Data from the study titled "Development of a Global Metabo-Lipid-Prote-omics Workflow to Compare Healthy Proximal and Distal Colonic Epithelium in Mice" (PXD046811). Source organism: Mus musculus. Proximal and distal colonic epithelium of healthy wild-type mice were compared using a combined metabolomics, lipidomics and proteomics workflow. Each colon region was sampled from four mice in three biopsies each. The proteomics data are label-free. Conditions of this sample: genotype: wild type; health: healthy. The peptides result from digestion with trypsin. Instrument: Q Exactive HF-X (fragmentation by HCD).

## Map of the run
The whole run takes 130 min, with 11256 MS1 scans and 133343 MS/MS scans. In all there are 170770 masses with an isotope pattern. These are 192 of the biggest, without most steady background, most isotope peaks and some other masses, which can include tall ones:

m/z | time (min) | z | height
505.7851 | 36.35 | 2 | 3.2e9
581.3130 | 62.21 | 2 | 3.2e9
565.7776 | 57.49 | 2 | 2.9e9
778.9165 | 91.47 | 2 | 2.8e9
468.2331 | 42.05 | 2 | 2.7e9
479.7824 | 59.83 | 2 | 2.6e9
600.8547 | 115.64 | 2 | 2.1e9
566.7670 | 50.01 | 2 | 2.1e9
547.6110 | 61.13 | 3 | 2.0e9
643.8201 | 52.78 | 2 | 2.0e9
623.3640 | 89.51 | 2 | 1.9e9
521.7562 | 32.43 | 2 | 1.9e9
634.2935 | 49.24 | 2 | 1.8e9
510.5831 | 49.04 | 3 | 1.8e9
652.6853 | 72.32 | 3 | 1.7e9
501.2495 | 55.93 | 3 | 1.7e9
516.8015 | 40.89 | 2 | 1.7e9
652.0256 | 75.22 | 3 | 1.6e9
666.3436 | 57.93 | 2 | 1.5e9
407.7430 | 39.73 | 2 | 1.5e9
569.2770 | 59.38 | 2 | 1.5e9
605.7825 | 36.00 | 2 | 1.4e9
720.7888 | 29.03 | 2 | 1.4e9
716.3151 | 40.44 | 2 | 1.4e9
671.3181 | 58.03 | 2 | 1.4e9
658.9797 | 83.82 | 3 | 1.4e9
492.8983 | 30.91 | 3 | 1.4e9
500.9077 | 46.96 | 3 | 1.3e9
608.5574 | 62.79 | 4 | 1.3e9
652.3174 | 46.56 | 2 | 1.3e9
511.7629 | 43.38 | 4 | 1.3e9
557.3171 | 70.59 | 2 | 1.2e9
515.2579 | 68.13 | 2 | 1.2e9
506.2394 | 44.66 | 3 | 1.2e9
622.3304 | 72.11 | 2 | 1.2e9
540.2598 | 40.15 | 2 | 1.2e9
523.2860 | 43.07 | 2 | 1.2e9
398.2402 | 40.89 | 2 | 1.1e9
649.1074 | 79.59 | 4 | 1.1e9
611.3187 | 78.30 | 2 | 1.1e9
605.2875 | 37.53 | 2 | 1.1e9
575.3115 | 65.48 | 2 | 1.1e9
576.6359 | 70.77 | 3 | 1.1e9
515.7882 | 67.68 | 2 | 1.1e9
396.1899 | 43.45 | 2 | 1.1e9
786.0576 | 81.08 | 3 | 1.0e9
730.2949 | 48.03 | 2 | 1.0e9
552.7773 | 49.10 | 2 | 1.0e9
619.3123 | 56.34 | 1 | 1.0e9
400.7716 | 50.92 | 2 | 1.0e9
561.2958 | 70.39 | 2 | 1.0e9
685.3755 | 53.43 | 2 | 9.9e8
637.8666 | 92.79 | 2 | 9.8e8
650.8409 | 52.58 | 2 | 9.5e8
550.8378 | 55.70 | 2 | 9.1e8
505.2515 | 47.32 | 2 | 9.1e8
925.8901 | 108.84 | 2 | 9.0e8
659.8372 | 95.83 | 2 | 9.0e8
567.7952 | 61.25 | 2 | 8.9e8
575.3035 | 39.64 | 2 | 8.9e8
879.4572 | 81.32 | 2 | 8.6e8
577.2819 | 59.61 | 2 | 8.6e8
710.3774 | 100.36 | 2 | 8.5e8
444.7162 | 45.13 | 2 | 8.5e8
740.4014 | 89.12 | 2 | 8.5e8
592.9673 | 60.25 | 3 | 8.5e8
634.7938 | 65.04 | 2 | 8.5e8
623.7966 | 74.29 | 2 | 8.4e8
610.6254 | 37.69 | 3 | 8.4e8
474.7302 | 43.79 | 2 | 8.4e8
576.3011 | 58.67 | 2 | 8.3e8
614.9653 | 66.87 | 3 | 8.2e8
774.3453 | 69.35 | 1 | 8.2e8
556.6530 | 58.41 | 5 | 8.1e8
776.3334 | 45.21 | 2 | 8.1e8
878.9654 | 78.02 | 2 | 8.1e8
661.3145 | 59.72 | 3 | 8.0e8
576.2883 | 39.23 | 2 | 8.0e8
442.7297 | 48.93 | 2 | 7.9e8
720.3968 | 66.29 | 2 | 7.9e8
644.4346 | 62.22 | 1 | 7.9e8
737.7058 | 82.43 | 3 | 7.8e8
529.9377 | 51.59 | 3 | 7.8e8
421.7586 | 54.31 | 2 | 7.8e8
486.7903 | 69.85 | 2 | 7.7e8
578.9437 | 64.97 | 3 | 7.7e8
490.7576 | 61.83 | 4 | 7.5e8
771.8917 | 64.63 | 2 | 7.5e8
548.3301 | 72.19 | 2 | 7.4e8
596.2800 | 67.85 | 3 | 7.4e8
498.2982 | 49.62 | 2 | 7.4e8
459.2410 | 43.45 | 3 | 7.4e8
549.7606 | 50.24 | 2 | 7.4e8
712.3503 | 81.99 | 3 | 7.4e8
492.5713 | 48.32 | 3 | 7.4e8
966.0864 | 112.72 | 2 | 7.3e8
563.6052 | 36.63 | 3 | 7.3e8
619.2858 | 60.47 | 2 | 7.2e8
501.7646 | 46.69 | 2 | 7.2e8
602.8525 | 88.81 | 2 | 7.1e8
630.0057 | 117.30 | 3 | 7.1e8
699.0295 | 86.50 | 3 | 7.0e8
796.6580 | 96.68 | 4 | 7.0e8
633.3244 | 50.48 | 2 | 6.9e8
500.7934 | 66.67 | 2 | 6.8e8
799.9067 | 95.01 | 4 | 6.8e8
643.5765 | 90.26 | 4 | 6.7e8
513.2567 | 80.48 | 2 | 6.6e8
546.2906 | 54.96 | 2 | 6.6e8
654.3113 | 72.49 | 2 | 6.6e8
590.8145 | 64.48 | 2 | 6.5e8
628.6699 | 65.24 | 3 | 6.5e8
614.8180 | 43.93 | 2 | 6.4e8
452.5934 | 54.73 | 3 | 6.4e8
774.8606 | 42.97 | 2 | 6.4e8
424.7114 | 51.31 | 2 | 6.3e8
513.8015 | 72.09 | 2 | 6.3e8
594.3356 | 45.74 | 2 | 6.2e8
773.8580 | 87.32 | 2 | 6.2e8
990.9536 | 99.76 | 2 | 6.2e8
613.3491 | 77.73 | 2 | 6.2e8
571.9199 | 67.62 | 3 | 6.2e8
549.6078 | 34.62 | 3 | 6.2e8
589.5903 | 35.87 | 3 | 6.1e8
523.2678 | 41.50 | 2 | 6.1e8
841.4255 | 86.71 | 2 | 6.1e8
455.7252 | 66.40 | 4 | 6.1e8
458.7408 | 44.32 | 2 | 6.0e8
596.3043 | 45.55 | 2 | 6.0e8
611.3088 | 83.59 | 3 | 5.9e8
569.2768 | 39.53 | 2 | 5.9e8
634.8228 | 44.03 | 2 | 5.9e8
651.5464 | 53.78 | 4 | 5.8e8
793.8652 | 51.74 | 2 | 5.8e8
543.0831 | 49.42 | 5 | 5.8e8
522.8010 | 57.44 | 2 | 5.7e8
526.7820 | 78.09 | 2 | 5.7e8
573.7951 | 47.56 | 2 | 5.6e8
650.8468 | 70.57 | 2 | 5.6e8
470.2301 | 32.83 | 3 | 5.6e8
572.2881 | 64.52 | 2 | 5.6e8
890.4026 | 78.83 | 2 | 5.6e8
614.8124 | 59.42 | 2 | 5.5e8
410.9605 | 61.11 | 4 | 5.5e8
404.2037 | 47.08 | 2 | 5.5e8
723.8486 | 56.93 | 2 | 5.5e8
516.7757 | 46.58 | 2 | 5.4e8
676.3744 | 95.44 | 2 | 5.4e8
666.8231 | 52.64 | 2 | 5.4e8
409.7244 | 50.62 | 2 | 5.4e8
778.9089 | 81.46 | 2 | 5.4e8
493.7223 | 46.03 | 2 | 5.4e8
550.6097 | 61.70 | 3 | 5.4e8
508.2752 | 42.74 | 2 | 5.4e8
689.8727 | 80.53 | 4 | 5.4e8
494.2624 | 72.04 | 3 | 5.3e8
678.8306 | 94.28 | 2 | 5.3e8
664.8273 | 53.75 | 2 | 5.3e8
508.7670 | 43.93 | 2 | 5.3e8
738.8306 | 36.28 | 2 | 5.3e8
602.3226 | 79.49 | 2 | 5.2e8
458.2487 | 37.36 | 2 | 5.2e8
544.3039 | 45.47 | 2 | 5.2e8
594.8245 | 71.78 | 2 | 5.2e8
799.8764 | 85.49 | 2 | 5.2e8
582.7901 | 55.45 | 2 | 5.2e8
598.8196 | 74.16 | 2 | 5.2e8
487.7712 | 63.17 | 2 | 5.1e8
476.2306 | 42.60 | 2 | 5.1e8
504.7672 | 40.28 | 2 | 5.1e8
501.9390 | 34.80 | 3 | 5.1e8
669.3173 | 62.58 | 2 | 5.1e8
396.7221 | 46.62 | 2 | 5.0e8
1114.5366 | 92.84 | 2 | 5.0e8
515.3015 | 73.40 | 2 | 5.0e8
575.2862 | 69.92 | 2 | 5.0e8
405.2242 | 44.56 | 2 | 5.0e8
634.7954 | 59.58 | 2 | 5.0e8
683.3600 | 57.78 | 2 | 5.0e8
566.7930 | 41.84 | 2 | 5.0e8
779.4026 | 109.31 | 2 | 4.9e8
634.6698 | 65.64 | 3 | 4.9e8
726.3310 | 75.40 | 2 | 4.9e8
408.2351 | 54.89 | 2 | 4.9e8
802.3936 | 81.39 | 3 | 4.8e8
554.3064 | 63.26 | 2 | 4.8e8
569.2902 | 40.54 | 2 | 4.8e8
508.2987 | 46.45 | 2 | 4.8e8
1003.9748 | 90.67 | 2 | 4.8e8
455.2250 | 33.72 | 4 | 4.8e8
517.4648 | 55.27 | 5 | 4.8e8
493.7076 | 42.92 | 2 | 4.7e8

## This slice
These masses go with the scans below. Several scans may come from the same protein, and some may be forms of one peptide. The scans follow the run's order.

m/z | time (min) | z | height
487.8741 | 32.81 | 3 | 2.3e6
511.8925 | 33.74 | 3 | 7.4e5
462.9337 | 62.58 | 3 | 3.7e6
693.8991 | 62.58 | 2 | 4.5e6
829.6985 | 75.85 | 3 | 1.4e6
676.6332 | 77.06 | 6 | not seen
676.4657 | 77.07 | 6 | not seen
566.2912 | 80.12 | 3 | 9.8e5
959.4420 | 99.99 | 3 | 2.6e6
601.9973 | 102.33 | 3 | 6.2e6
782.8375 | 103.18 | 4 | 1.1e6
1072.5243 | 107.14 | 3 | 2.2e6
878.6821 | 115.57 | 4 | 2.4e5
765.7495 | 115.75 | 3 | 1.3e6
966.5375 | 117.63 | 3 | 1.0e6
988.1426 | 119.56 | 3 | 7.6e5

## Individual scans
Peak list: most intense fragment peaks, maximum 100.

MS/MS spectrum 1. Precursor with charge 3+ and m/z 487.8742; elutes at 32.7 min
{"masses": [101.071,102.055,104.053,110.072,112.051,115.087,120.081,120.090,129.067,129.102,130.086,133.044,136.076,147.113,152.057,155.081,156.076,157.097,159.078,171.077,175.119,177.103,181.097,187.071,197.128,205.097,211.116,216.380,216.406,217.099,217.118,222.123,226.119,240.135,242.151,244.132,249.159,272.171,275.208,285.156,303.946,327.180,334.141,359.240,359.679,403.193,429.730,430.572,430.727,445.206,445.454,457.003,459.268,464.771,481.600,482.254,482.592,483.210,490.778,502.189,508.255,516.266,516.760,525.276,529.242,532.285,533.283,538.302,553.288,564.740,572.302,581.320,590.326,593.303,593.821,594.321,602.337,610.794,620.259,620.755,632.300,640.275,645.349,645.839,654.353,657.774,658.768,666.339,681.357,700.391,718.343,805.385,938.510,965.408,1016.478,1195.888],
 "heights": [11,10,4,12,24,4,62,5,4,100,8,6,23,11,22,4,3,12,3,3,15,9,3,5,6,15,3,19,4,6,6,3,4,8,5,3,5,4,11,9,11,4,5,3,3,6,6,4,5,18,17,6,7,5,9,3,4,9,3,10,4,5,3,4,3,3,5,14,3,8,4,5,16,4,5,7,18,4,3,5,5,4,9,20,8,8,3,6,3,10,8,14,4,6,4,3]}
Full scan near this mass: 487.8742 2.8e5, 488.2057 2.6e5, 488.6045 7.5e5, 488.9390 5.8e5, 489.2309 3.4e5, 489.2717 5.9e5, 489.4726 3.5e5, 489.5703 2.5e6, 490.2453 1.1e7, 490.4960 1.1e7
Top candidate: FGEYC(+57.02)SGEDGKGR
Match confidence: very high, 99%
Peaks accounted for: 102.055 = immonium E; 120.081 = immonium F; 133.044 = immonium C(cam); 136.076 = immonium Y; 175.119 = y1; 177.103 = a2; 205.097 = b2; 334.141 = b3; 359.679 = y7(2+); 403.193 = y8(2+); 483.210 = y9(2+); 532.285 = y5; 564.740 = y10(2+); 620.259 = y11-H2O(2+); 620.755 = y11-NH3(2+); 657.774 = y12(2+); 718.343 = y7; 805.385 = y8; 965.408 = y9

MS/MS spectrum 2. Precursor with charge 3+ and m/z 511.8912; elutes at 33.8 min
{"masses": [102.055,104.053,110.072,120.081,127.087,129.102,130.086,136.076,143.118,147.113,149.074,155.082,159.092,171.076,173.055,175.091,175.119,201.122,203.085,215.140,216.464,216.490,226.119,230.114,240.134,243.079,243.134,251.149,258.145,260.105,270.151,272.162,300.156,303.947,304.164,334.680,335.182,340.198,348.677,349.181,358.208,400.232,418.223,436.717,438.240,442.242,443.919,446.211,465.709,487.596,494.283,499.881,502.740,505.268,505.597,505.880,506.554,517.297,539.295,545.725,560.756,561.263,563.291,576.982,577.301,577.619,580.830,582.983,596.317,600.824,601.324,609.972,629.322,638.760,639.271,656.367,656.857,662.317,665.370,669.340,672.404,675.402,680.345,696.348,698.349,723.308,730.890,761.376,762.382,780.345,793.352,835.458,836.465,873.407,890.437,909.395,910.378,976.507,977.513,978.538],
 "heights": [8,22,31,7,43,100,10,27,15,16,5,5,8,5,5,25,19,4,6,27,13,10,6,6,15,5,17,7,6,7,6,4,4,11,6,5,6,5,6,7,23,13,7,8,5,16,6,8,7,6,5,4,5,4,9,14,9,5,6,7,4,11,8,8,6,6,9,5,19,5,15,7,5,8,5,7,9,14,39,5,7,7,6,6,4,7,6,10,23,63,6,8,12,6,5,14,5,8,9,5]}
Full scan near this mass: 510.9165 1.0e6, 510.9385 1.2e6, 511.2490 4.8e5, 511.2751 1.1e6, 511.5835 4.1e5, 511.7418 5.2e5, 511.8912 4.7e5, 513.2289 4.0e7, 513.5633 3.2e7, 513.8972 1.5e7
Top candidate: EKWC(+57.02)HMTQEER
Match confidence: very high, 99%
Peaks accounted for: 102.055 = a1; 104.053 = immonium M; 110.072 = immonium H; 159.092 = immonium W; 175.119 = y1; 240.134 = b2-H2O; 258.145 = b2; 304.164 = y2; 465.709 = y7(2+); 505.880 = parent-H2O(3+); 545.725 = y8(2+); 561.263 = y4; 638.760 = y9(2+); 662.317 = y5; 723.308 = b5-H2O; 793.352 = y6

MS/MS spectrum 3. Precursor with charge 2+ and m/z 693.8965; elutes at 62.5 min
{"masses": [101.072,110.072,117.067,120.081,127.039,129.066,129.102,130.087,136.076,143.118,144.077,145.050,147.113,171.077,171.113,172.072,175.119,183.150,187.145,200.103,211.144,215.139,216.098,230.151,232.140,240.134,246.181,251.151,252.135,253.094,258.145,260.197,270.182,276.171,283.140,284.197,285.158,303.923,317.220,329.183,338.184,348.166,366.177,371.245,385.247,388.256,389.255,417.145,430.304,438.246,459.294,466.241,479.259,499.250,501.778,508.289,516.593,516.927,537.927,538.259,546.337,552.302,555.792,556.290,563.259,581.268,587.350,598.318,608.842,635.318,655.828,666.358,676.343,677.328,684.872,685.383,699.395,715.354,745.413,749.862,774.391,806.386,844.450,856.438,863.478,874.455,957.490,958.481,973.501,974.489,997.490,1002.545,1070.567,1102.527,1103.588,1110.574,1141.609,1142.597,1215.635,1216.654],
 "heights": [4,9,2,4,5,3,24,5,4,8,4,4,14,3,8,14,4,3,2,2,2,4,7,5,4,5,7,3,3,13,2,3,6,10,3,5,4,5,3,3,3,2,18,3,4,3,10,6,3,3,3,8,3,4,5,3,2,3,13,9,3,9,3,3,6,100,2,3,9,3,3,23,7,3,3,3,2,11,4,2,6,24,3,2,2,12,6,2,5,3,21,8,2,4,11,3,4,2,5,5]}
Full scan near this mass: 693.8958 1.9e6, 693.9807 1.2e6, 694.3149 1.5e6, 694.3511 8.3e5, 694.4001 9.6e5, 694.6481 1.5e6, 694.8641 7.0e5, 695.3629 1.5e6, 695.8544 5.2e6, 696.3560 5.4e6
Top candidate: GILTKEDAELAVK
Match confidence: very high, 99%
Peaks accounted for: 129.102 = y1-H2O; 130.087 = y1-NH3; 143.118 = a2; 147.113 = y1; 171.113 = b2; 246.181 = y2; 284.197 = b3; 317.220 = y3; 385.247 = b4; 430.304 = y4; 501.778 = y9(2+); 552.302 = y10(2+); 608.842 = y11(2+); 685.383 = parent-NH3(2+); 745.413 = y7; 856.438 = y8-H2O; 874.455 = y8; 957.490 = b9; 1002.545 = y9; 1070.567 = b10; 1103.588 = y10; 1141.609 = b11
Probably co-isolated: FKLPGQPPASMGR/2 at m/z 693.37, with 175.119 = y1; 232.140 = y2; 276.171 = b2; 389.255 = b3; 715.354 = y7; 997.490 = y10; 1110.574 = y11

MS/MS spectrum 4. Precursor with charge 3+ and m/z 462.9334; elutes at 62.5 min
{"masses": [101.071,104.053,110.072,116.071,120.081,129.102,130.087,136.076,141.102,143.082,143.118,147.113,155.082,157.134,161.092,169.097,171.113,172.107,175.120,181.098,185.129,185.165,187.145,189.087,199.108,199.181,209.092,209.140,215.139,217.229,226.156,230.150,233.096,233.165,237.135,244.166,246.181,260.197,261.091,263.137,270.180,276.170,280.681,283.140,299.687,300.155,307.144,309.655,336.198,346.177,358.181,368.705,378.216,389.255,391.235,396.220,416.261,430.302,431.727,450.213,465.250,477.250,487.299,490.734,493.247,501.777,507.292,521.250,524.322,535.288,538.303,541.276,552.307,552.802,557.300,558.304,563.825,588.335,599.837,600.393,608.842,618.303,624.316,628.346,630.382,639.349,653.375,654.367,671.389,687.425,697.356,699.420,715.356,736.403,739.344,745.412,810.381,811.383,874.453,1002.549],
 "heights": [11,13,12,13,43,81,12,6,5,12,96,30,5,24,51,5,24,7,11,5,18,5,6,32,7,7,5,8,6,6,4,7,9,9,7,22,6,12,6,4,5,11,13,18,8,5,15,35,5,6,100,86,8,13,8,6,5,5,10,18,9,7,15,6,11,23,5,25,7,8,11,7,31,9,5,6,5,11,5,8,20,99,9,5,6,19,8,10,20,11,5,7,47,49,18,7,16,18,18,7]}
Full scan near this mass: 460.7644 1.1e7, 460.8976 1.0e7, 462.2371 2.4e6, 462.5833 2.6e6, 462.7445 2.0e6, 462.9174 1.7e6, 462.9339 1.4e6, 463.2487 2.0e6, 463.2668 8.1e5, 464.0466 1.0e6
Same neutral mass as scan 3, at another charge and at about the same time. The peaks in common include scan 3's y1, y2, y4, y7, y8, y9, y9(2+) and y11(2+).
Top candidate: GILTKEDAELAVK
Match confidence: very high, 99%
Peaks accounted for: 129.102 = y1-H2O; 130.087 = y1-NH3; 143.118 = a2; 147.113 = y1; 171.113 = b2; 246.181 = y2; 430.302 = y4; 501.777 = y9(2+); 599.837 = y11-H2O(2+); 608.842 = y11(2+); 630.382 = y6; 745.412 = y7; 874.453 = y8; 1002.549 = y9
Probably co-isolated: FKLPGQPPASMGR/3 at m/z 462.58, with 175.120 = y1; 276.170 = b2; 389.255 = b3; 450.213 = y4; 521.250 = y5; 618.303 = y6; 671.389 = b6; 715.356 = y7

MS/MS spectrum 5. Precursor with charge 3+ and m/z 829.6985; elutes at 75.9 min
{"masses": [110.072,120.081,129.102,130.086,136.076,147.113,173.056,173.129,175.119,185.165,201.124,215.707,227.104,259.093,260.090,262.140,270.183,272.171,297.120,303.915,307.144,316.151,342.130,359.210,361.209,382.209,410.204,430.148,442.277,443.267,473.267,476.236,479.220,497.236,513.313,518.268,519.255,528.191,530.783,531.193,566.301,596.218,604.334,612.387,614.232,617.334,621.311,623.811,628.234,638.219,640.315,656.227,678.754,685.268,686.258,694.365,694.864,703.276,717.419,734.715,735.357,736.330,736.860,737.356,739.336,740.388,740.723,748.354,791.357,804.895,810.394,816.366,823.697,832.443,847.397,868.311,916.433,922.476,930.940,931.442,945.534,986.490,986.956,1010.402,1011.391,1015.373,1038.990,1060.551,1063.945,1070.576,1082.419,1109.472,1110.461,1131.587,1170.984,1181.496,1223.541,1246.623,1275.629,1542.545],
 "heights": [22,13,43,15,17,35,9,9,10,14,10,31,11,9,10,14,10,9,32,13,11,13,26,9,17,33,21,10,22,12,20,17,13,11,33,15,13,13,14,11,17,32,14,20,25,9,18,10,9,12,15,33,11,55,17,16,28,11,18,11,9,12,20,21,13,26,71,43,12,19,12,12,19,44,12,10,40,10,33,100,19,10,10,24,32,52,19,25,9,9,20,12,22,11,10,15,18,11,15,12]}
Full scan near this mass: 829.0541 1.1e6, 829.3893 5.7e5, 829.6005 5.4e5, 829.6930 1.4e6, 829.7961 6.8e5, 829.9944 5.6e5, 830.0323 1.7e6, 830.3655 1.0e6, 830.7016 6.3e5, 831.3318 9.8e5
Top candidate: DGSGDSHPDFPEDADIDLKDVDK
Match confidence: very high, 99%
Peaks accounted for: 110.072 = immonium H; 120.081 = immonium F; 129.102 = y1-H2O; 130.086 = y1-NH3; 147.113 = y1; 173.056 = b2; 260.090 = b3; 262.140 = y2; 342.130 = internal PED; 359.210 = y6(2+); 361.209 = y3; 473.267 = y8(2+); 476.236 = y4; 528.191 = internal PEDAD; 530.783 = y9(2+); 566.301 = y10(2+); 604.334 = y5; 623.811 = y11(2+); 628.234 = a7; 638.219 = b7-H2O; 656.227 = b7; 678.754 = b13(2+); 717.419 = y6; 736.860 = y13(2+); 737.356 = y13(2+) isotope; 791.357 = y22(3+); 810.394 = y14(2+); 823.697 = parent-H2O(3+); 832.443 = y7; 868.311 = b9; 916.433 = y16(2+); 945.534 = y8; 1015.373 = b10; 1060.551 = y9; 1063.945 = b20(2+); 1131.587 = y10; 1170.984 = b22(2+); 1246.623 = y11; 1542.545 = b15
Probably co-isolated: VIGLSSDLQQVGGASAR/2 at m/z 829.46, with 175.119 = y1; 270.183 = b3; 518.268 = y6; 617.334 = y7; 1275.629 = y13

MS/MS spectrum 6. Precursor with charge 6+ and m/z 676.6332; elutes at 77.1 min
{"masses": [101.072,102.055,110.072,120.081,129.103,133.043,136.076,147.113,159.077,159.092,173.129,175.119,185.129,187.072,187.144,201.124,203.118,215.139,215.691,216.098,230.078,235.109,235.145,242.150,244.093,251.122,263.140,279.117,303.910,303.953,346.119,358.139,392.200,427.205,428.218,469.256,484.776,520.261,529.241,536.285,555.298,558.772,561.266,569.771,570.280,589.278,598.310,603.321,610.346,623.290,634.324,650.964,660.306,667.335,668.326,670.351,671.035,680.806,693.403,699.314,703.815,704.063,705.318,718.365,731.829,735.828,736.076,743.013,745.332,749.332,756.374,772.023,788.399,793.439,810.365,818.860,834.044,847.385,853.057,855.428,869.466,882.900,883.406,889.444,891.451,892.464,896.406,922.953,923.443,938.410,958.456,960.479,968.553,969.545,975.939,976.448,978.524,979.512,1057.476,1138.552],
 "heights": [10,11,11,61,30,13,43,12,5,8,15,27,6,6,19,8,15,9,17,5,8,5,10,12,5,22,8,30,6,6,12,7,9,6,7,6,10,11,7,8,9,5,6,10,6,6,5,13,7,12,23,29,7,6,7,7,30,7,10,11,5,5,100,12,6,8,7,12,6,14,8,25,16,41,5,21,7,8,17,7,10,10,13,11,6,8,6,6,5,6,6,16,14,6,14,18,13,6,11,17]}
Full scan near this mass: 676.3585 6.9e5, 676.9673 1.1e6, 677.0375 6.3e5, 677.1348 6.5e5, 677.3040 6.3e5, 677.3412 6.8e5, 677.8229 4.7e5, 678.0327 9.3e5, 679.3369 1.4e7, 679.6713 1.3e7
Top candidate: FMIQGGDFSNQN(+0.98)GTGGESIYGEKFEDENFHYKHDR
Match confidence: moderate, 65%
Not ruled out: FMIQGGDFSN(+0.98)QNGTGGESIYGEKFEDENFHYKHDR [very low, 15%]; FMIQGGDFSNQNGTGGESIYGEKFEDENFHYKHDR with an M+1 precursor [very low, 5%]
A deamidated peptide is hard to tell from a heavier isotope of the unmodified one.
Peaks accounted for, assuming the first: 101.072 = immonium Q; 102.055 = immonium E; 110.072 = immonium H; 120.081 = immonium F; 136.076 = immonium Y; 159.077 = internal GT; 173.129 = internal SI-CO; 175.119 = y1; 187.072 = internal GE; 201.124 = internal SI; 216.098 = internal GTG; 230.078 = internal GGD; 235.109 = internal FS; 242.150 = internal IQ; 244.093 = internal QN(+0.98); 251.122 = a2; 279.117 = b2; 358.139 = internal NQN(+0.98); 392.200 = b3; 427.205 = y3; 428.218 = y6(2+); 520.261 = b4; 555.298 = y4; 558.772 = y8(2+); 623.290 = y9(2+); 650.964 = y15(3+); 680.806 = y10(2+); 705.318 = y16(3+); 718.365 = y5; 743.013 = y17(3+); 745.332 = y11(2+); 749.332 = b7; 772.023 = y18(3+); 818.860 = y12(2+); 834.044 = y20(3+); 853.057 = y21(3+); 855.428 = y6; 882.900 = y13(2+); 883.406 = y13(2+) isotope; 896.406 = b8; 975.939 = y15(2+); 976.448 = y15(2+) isotope; 1057.476 = y16(2+)

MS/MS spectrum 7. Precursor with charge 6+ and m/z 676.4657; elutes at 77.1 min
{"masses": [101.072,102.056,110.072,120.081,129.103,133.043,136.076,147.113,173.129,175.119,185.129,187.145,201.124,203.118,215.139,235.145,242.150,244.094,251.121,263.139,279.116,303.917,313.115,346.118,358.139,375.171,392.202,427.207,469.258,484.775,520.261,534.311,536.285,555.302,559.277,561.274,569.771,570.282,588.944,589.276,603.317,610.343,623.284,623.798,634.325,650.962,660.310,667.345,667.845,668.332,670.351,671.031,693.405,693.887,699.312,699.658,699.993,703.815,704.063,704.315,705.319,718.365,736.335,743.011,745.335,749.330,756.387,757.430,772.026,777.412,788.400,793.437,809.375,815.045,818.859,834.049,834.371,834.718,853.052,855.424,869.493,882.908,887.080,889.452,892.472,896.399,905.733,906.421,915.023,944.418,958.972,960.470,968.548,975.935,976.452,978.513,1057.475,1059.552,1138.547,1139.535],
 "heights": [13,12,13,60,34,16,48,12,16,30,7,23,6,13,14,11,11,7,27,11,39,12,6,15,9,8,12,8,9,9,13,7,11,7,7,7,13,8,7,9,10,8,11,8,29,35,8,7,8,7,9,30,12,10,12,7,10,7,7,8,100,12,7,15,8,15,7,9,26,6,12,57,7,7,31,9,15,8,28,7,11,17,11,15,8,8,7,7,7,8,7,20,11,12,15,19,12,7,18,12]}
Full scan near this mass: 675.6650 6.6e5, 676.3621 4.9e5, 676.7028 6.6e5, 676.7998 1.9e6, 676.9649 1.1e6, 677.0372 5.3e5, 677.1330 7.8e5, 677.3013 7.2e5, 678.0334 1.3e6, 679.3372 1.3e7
Top candidate: FMIQGGDFSNQNGTGGESIYGEKFEDENFHYKHDR
Match confidence: high, 90%
Peaks accounted for: 101.072 = immonium Q; 102.056 = immonium E; 110.072 = immonium H; 120.081 = immonium F; 136.076 = immonium Y; 173.129 = internal SI-CO; 175.119 = y1; 201.124 = internal SI; 242.150 = internal IQ; 244.094 = internal EN; 251.121 = a2; 279.116 = b2; 358.139 = internal QGGD; 392.202 = b3; 427.207 = y3; 520.261 = b4; 555.302 = y4; 559.277 = b5-H2O; 588.944 = y13(3+); 589.276 = y13(3+) isotope; 623.284 = y9(2+); 650.962 = y15(3+); 705.319 = y16(3+); 718.365 = y5; 743.011 = y17(3+); 745.335 = y11(2+); 749.330 = b7; 772.026 = y18(3+); 815.045 = y19(3+); 818.859 = y12(2+); 834.049 = y20(3+); 853.052 = y21(3+); 855.424 = y6; 882.908 = y13(2+); 896.399 = b8; 905.733 = y23(3+); 975.935 = y15(2+); 1057.475 = y16(2+)

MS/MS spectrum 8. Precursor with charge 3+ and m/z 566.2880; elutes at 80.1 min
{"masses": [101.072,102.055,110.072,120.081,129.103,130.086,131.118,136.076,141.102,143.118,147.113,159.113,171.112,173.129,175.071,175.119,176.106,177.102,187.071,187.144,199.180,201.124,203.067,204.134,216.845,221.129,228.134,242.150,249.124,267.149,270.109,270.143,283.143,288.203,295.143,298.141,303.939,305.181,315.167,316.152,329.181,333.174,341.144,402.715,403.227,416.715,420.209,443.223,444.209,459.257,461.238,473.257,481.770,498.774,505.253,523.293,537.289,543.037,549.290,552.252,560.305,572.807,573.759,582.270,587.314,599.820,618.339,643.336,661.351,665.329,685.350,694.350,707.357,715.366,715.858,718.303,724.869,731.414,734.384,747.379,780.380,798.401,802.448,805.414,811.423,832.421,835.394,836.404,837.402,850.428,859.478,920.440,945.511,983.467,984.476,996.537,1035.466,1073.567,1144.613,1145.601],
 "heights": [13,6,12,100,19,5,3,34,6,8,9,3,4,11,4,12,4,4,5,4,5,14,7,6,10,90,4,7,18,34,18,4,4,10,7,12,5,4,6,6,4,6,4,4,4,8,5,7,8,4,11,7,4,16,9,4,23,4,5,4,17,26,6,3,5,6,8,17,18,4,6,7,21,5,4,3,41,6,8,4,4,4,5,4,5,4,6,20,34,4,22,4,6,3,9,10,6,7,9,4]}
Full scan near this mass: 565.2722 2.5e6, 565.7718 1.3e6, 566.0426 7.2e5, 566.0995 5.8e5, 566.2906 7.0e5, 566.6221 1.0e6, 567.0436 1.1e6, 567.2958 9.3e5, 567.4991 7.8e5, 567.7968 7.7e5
Top candidate: TFYSTTHGALLSGWR
Match confidence: very high, 99%
Peaks accounted for: 110.072 = immonium H; 120.081 = immonium F; 136.076 = immonium Y; 175.119 = y1; 221.129 = a2; 242.150 = internal GAL; 249.124 = b2; 498.774 = y9(2+); 505.253 = y4; 549.290 = y10(2+); 599.820 = y11(2+); 618.339 = y5; 643.336 = y12(2+); 715.858 = y13-H2O(2+); 724.869 = y13(2+); 731.414 = y6; 798.401 = y14(2+); 802.448 = y7; 859.478 = y8; 996.537 = y9

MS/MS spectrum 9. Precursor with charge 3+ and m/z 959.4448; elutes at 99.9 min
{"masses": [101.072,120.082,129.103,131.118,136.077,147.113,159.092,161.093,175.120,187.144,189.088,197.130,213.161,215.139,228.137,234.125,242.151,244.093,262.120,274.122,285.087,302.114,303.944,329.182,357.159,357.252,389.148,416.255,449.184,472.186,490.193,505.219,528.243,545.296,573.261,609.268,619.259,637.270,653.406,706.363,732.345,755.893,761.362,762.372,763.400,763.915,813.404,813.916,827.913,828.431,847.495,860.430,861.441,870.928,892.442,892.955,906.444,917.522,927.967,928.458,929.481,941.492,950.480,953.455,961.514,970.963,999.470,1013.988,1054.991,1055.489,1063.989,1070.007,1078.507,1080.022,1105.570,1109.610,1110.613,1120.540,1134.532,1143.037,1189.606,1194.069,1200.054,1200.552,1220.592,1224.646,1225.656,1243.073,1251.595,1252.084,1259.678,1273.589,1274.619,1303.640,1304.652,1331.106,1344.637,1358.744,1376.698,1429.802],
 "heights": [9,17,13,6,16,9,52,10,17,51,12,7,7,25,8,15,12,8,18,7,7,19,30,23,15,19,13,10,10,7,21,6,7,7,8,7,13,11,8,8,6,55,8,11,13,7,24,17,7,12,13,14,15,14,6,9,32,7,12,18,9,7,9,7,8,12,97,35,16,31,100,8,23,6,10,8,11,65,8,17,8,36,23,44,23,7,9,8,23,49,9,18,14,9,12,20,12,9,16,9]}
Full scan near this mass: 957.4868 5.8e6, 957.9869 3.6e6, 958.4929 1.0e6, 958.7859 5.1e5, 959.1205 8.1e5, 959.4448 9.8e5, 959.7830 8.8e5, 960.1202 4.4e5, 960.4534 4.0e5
Top candidate: TSWDFIEGEADDGITYNDNLAAFRR
Match confidence: very high, 99%
Peaks accounted for: 120.082 = immonium F; 136.077 = immonium Y; 159.092 = immonium W; 161.093 = a2; 175.120 = y1; 187.144 = internal IT-CO; 189.088 = b2; 197.130 = internal IT-H2O; 215.139 = internal IT; 228.137 = internal NL; 274.122 = internal SW; 302.114 = internal WD; 357.159 = b3-H2O; 389.148 = internal SWD; 449.184 = internal WDF; 472.186 = b4-H2O; 490.193 = b4; 609.268 = a5; 619.259 = b5-H2O; 637.270 = b5; 732.345 = b6-H2O; 755.893 = y13(2+); 813.404 = y14(2+); 847.495 = y7; 870.928 = y15(2+); 906.444 = y16(2+); 953.455 = parent-H2O(3+); 970.963 = y17(2+); 999.470 = y18(2+); 1054.991 = y19-H2O(2+); 1055.489 = y19-NH3(2+); 1063.989 = y19(2+); 1120.540 = y20(2+); 1194.069 = y21(2+); 1243.073 = y22-NH3(2+); 1251.595 = y22(2+); 1344.637 = y23(2+)

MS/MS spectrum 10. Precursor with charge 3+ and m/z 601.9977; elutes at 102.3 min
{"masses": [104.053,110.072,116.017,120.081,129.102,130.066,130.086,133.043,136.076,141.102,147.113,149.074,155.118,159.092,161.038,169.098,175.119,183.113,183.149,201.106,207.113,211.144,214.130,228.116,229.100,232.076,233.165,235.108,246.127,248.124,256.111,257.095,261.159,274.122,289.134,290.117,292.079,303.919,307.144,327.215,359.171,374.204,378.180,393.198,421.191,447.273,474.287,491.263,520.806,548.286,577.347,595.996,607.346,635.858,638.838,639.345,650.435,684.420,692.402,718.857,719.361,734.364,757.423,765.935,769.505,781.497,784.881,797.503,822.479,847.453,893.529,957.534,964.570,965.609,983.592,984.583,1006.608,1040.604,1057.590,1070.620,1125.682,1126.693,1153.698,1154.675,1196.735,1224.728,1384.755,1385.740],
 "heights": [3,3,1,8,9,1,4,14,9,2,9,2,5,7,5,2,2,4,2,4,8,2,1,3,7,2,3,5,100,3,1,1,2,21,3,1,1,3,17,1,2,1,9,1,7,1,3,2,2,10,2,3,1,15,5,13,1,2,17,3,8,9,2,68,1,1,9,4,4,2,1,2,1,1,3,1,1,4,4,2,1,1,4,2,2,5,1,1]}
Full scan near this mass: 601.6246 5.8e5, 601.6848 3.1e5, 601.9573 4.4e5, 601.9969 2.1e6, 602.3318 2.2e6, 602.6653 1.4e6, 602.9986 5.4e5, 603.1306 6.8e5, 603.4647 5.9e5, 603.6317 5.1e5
Top candidate: C(+57.02)IFLGRPIIWGLAC(+57.02)K
Match confidence: very high, 99%
Peaks accounted for: 120.081 = immonium F; 129.102 = y1-H2O; 130.086 = y1-NH3; 133.043 = a1; 147.113 = y1; 159.092 = immonium W; 183.149 = internal PI-CO; 211.144 = internal PI; 214.130 = internal GR; 232.076 = internal AC(+57.02); 233.165 = internal IF-CO; 246.127 = a2; 256.111 = b2-H2O; 261.159 = internal IF; 274.122 = b2; 289.134 = y2-H2O; 290.117 = y2-NH3; 307.144 = y2; 327.215 = internal LGR; 359.171 = y6-NH3(2+); 374.204 = b6(2+); 378.180 = y3; 393.198 = a3; 421.191 = b3; 491.263 = y4; 548.286 = y5; 595.996 = parent-H2O(3+); 607.346 = y10(2+); 635.858 = y11(2+); 692.402 = y12(2+); 734.364 = y6; 757.423 = y13-NH3(2+); 765.935 = y13(2+); 822.479 = y14(2+); 847.453 = y7; 957.534 = b8; 1057.590 = y9; 1070.620 = b9

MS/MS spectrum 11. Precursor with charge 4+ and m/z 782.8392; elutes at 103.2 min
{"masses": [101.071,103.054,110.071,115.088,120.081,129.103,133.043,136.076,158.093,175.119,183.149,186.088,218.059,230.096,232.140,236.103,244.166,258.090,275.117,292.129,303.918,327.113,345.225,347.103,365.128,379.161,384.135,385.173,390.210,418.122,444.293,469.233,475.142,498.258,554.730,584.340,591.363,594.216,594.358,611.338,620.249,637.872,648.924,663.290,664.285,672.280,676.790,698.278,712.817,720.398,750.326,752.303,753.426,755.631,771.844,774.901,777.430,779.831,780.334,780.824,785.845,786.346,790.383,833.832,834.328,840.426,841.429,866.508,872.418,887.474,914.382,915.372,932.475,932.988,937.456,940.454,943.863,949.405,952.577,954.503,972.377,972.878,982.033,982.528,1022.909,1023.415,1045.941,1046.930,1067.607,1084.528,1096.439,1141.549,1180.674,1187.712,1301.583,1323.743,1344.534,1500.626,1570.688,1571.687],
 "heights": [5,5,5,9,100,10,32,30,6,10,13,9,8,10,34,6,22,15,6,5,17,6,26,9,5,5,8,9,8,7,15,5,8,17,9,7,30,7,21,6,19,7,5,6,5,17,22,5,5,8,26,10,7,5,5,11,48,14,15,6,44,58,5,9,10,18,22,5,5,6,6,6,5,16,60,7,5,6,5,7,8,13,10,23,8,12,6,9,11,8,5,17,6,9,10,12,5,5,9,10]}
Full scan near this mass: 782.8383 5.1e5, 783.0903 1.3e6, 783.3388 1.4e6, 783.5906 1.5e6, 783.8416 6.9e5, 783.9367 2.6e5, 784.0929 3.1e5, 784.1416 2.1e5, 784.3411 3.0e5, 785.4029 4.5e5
Top candidate: KYC(+57.02)EHDFQMLFAPC(+57.02)C(+57.02)GFC(+57.02)GEFVIGR
Match confidence: very high, 99%
Peaks accounted for: 101.071 = immonium Q; 110.071 = immonium H; 120.081 = immonium F; 133.043 = immonium C(cam); 136.076 = immonium Y; 158.093 = y1-NH3; 175.119 = y1; 218.059 = internal C(+57.02)G; 230.096 = internal PC(+57.02)-CO; 232.140 = y2; 258.090 = internal PC(+57.02); 345.225 = y3; 347.103 = internal C(+57.02)GE; 365.128 = internal C(+57.02)GF; 418.122 = internal PC(+57.02)C(+57.02); 444.293 = y4; 469.233 = y8(2+); 475.142 = internal PC(+57.02)C(+57.02)G; 554.730 = b8(2+); 591.363 = y5; 620.249 = b9(2+); 676.790 = b10(2+); 720.398 = y6; 750.326 = b11(2+); 777.430 = y7; 779.831 = y13(2+); 780.334 = y13(2+) isotope; 785.845 = b12(2+); 786.346 = b12(2+) isotope; 914.382 = b14(2+); 937.456 = y8; 1022.909 = b16(2+); 1023.415 = b16(2+) isotope; 1084.528 = y9; 1096.439 = b17(2+); 1141.549 = y10; 1301.583 = y11; 1500.626 = y24(2+); 1570.688 = b12; 1571.687 = b12 isotope

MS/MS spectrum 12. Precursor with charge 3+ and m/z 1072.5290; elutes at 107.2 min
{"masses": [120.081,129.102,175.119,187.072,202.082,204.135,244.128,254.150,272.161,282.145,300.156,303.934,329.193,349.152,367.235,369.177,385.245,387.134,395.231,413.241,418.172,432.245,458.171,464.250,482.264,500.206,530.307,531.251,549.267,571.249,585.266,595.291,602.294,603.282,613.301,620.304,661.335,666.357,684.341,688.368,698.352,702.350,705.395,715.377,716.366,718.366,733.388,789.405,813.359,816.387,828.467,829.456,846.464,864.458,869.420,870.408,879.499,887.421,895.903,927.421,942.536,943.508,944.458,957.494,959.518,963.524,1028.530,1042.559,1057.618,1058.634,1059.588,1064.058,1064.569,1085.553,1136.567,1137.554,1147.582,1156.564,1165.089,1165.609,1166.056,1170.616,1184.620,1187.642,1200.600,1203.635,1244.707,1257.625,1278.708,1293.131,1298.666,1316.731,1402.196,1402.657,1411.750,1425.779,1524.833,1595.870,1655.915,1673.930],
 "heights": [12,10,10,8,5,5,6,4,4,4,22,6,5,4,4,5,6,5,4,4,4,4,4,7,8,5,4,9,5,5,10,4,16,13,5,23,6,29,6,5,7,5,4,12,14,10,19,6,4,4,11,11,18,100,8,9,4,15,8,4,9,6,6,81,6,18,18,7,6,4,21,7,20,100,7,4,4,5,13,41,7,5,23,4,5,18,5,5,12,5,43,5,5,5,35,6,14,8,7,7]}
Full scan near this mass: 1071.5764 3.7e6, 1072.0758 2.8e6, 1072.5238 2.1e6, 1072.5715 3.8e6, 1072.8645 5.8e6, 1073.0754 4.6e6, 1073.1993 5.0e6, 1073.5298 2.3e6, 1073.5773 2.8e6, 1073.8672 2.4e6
Top candidate: EGLLSMANAGPNTN(+0.98)GSQFFITTVPTPHLDGK
Match confidence: moderate, 80%
Not ruled out: EGLLSMANAGPN(+0.98)TNGSQFFITTVPTPHLDGK [very low, 10%]
Positional isomers that this scan does not fully resolve.
Peaks accounted for, assuming the first: 120.081 = immonium F; 129.102 = y1-H2O; 187.072 = b2; 204.135 = y2; 272.161 = a3; 282.145 = b3-H2O; 300.156 = b3; 385.245 = a4; 395.231 = b4-H2O; 413.241 = b4; 432.245 = y4; 482.264 = y9(2+); 613.301 = b6-H2O; 661.335 = internal PTPHLD; 666.357 = y6; 684.341 = b7-H2O; 702.350 = b7; 816.387 = b8; 846.464 = y8-H2O; 864.458 = y8; 869.420 = b9-H2O; 870.408 = b9-NH3; 887.421 = b9; 927.421 = b10-NH3; 944.458 = b10; 963.524 = y9; 1064.569 = y10; 1136.567 = y21(2+); 1137.554 = b12-H2O; 1156.564 = y22-NH3(2+); 1165.089 = y22(2+); 1165.609 = y11; 1200.600 = y23(2+); 1257.625 = y24(2+); 1278.708 = y12; 1293.131 = y25(2+); 1402.196 = y27(2+); 1425.779 = y13

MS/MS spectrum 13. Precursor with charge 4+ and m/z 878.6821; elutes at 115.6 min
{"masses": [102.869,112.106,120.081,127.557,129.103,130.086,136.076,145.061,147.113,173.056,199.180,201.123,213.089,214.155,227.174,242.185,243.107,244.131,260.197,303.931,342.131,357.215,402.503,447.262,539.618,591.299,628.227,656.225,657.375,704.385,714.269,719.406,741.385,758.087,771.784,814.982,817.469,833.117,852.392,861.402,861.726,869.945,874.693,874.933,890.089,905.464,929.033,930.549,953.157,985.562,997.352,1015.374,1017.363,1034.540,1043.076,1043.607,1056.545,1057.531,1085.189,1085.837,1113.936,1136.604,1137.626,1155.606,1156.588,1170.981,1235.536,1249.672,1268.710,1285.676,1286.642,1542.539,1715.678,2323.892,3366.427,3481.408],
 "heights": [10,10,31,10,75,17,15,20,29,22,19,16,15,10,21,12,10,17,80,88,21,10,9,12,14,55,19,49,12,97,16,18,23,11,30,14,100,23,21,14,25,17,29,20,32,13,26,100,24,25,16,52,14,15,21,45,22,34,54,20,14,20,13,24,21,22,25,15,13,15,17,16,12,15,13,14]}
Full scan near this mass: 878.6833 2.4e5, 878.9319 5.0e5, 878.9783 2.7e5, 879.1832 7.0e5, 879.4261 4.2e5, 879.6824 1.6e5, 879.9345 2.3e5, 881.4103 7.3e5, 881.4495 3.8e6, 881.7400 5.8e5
Against scan 5, this peptide measures about 1024.63 Da heavier. Recurring here: that scan's b2, b7, b10, b15, b22(2+) and y1. Shifted by that mass, divided by the ion's charge: that scan's y8(2+) to 985.562 (y17(2+) here), y9(2+) to 1043.076 (y18(2+) here).
Top candidate: DGSGDSHPDFPEDADIDLKDVDKILLISEDLK
Match confidence: high, 90%
Peaks accounted for: 120.081 = immonium F; 129.103 = y1-H2O; 130.086 = y1-NH3; 145.061 = a2; 147.113 = y1; 173.056 = b2; 199.180 = internal IL-CO; 201.123 = internal IS; 213.089 = internal PD; 227.174 = internal IL; 242.185 = y2-H2O; 244.131 = internal KD; 260.197 = y2; 342.131 = internal PED; 357.215 = y3-H2O; 591.299 = y5; 656.225 = b7; 657.375 = y17(3+); 704.385 = y6; 714.269 = b14(2+); 719.406 = y19(3+); 771.784 = b15(2+); 814.982 = y14(2+); 817.469 = y7; 833.117 = y22(3+); 929.033 = y16(2+); 930.549 = y8; 985.562 = y17(2+); 997.352 = b10-H2O; 1015.374 = b10; 1043.076 = y18(2+); 1170.981 = b22(2+); 1542.539 = b15

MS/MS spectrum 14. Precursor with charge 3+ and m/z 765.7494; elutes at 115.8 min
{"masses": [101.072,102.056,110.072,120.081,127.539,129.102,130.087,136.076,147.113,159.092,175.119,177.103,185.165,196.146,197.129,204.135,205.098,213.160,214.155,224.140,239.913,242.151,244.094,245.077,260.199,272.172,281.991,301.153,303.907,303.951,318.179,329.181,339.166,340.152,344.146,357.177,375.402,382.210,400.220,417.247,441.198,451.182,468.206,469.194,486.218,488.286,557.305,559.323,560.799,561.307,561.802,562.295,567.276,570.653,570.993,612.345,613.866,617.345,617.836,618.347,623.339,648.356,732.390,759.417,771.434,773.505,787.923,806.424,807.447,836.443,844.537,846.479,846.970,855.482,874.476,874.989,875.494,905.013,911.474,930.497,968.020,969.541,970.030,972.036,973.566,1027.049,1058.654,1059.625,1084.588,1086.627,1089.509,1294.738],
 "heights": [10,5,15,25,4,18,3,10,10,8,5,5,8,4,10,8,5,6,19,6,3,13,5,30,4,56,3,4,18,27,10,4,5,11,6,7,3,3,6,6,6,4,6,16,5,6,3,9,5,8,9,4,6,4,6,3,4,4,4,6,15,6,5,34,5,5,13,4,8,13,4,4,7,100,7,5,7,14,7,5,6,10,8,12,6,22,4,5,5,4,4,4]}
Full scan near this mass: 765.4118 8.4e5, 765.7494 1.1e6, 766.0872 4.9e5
Top candidate: QLDEVPASIDALREVVAAVNGK with an M+1 precursor
Match confidence: very high, 99%
Peaks accounted for: 101.072 = a1; 102.056 = immonium E; 129.102 = y1-H2O; 130.087 = y1-NH3; 147.113 = y1; 197.129 = internal VP; 204.135 = y2; 214.155 = a2; 224.140 = b2-H2O; 242.151 = b2; 245.077 = internal DE; 301.153 = y3-NH3; 318.179 = y3; 329.181 = a3; 339.166 = b3-H2O; 340.152 = b3-NH3; 344.146 = internal DEV; 357.177 = b3; 400.220 = y4-NH3; 417.247 = y4; 441.198 = internal DEVP; 468.206 = b4-H2O; 469.194 = b4-NH3; 486.218 = b4; 488.286 = y5; 559.323 = y6; 567.276 = b5-H2O; 613.866 = y12(2+); 759.417 = parent-H2O(3+); 771.434 = y15(2+); 846.479 = y17-H2O(2+); 846.970 = y17-NH3(2+); 855.482 = y17(2+); 905.013 = y18(2+); 930.497 = b18-H2O(2+); 969.541 = y19(2+); 1027.049 = y20(2+)

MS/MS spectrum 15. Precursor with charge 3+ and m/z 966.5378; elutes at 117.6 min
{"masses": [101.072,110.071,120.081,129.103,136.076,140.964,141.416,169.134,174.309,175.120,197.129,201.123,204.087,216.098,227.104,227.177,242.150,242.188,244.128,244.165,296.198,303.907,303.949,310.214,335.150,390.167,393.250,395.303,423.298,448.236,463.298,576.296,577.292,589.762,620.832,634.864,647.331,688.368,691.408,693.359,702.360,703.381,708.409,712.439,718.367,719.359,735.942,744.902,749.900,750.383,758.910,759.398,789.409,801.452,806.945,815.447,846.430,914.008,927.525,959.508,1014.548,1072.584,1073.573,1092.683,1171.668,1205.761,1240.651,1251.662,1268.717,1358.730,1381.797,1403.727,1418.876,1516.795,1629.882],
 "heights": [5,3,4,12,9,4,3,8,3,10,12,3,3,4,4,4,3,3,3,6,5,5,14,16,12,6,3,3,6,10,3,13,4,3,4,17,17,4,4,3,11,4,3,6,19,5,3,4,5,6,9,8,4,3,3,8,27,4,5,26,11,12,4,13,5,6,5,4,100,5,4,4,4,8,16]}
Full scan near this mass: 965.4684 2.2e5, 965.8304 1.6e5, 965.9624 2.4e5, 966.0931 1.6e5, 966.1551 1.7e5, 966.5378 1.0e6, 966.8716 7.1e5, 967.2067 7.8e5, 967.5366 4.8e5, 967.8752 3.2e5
Top candidate: KIAASLQSQSPEYLLPVLIQAAQLC(+57.02)R
Match confidence: very high, 99%
Peaks accounted for: 101.072 = immonium Q; 136.076 = immonium Y; 169.134 = internal PV-CO; 175.120 = y1; 197.129 = internal PV; 201.123 = internal SL; 216.098 = internal QS; 227.104 = internal PE; 227.177 = internal LL; 242.150 = internal LQ; 242.188 = b2; 296.198 = b3-NH3; 310.214 = internal LPV; 335.150 = y2; 390.167 = internal PEY; 423.298 = internal LLPV; 448.236 = y3; 576.296 = y4; 620.832 = b12(2+); 634.864 = y11(2+); 647.331 = y5; 691.408 = y12(2+); 693.359 = b13-H2O(2+); 702.360 = b13(2+); 712.439 = b7; 718.367 = y6; 749.900 = b14-H2O(2+); 750.383 = b14-NH3(2+); 758.910 = b14(2+); 806.945 = b15-NH3(2+); 815.447 = b15(2+); 846.430 = y7; 927.525 = b9; 959.508 = y8; 1014.548 = b10; 1072.584 = y9; 1171.668 = y10; 1240.651 = b12; 1268.717 = y11; 1381.797 = y12; 1403.727 = b13; 1516.795 = b14; 1629.882 = b15

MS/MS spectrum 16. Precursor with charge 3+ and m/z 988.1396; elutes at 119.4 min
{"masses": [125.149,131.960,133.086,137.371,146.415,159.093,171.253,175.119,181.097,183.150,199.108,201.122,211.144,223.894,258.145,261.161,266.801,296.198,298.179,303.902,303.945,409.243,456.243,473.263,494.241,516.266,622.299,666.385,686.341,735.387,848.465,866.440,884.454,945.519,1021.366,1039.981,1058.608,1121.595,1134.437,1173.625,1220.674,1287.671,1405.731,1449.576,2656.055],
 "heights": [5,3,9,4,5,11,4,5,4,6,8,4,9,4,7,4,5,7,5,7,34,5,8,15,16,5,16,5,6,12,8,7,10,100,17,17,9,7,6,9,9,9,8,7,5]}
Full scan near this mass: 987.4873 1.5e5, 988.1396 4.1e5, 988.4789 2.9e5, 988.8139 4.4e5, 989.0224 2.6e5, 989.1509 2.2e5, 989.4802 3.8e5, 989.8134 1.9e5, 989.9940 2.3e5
Top candidate: SGLPTPLSMPSSSSC(+57.02)WNDLPLLQSMTR
Match confidence: very high, 99%
Peaks accounted for: 159.093 = immonium W; 175.119 = y1; 181.097 = internal PT-H2O; 183.150 = internal LP-CO; 199.108 = internal PT; 201.122 = internal LS; 211.144 = internal LP; 258.145 = b3; 298.179 = internal PLS; 409.243 = internal LPTP; 456.243 = b5; 473.263 = y8(2+); 494.241 = y4; 622.299 = y5; 666.385 = b7; 735.387 = y6; 848.465 = y7; 866.440 = b9-H2O; 884.454 = b9; 945.519 = y8; 1039.981 = y18(2+); 1058.608 = y9; 1173.625 = y10; 1287.671 = y11

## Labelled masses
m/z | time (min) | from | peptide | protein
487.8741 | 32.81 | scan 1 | FGEYC(+57.02)SGEDGKGR | Kiaa0513
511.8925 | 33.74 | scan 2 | EKWC(+57.02)HMTQEER | Kiaa0513
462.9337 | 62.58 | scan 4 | GILTKEDAELAVK | Hao2
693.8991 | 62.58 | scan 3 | GILTKEDAELAVK | Hao2
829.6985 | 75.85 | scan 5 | DGSGDSHPDFPEDADIDLKDVDK | Ppid
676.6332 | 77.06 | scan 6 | FMIQGGDFSNQN(+0.98)GTGGESIYGEKFEDENFHYKHDR (uncertain) | Ppid
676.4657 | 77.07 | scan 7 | FMIQGGDFSNQNGTGGESIYGEKFEDENFHYKHDR | Ppid
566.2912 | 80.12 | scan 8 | TFYSTTHGALLSGWR | Paox
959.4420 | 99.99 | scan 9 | TSWDFIEGEADDGITYNDNLAAFRR | Hao2
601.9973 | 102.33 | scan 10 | C(+57.02)IFLGRPIIWGLAC(+57.02)K | Hao2
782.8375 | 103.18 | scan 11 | KYC(+57.02)EHDFQMLFAPC(+57.02)C(+57.02)GFC(+57.02)GEFVIGR | Lims2
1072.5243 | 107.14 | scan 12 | EGLLSMANAGPNTN(+0.98)GSQFFITTVPTPHLDGK (site uncertain) | Ppid
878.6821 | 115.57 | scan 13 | DGSGDSHPDFPEDADIDLKDVDKILLISEDLK | Ppid
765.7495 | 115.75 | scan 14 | QLDEVPASIDALREVVAAVNGK with an M+1 precursor | Hao2
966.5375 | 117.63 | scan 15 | KIAASLQSQSPEYLLPVLIQAAQLC(+57.02)R | Srp72
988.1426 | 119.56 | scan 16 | SGLPTPLSMPSSSSC(+57.02)WNDLPLLQSMTR | Hao2

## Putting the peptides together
- Scans 1 and 2: 2 peptides of Uncharacterized protein KIAA0513 (Kiaa0513, Q8R0A7). These scans cover residues 121-133 and 334-344 of its 407 residues.
- Scans 3, 4, 9, 10, 14 and 16: 5 peptides of 2-Hydroxyacid oxidase 2 (Hao2, Q9NYQ2). These scans cover residues 20-44, 192-218, 225-237, 252-273 and 298-312 of its 353 residues.
- Scans 5, 6, 7, 12 and 13: 4 peptides of Peptidyl-prolyl cis-trans isomerase D (Ppid, Q9CR16). These scans cover residues 80-145 and 196-227 of its 370 residues.